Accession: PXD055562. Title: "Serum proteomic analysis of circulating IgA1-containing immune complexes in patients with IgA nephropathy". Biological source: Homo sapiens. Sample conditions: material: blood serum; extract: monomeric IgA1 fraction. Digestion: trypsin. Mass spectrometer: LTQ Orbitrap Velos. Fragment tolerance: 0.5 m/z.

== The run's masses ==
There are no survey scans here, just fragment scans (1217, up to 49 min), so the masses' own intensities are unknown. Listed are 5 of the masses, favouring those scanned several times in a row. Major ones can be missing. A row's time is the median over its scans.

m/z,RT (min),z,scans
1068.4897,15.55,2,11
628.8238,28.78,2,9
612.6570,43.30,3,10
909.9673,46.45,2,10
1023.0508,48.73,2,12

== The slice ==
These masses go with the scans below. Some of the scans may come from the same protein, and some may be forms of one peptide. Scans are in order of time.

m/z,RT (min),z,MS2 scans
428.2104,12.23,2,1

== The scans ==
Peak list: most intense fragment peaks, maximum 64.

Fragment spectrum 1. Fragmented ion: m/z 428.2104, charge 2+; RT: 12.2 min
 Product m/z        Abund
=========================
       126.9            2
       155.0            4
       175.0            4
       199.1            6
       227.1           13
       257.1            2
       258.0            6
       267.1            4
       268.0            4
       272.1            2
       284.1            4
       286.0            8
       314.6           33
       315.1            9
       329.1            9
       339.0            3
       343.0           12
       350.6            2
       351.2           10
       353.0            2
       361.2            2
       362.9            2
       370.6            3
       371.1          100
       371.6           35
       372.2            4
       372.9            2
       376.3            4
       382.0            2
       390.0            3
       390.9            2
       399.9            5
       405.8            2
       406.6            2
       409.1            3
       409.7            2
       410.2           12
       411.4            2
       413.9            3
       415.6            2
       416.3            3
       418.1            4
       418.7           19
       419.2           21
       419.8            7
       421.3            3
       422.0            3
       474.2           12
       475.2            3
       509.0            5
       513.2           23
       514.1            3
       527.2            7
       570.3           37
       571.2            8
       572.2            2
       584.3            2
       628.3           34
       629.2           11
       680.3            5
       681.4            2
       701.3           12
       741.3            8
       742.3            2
First choice: MNPPSGPR, 0.95
Peak identities: {"175.0": "y1", "272.1": "y2", "315.1": "a3", "329.1": "y3", "343.0": "b3", "416.3": "y4", "419.2": "precursor-H2O++", "513.2": "y5", "514.1": "y5 13C", "527.2": "b5", "584.3": "b6"}

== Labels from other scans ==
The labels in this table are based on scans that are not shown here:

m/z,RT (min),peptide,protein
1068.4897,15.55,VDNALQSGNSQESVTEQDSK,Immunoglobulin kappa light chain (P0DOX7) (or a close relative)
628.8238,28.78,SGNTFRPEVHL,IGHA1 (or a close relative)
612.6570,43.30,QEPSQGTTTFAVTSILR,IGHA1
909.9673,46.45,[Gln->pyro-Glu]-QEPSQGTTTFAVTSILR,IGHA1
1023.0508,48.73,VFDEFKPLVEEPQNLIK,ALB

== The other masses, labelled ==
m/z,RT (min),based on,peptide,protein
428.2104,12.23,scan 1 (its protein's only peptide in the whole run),MNPPSGPR,OPN4 (rests on one peptide)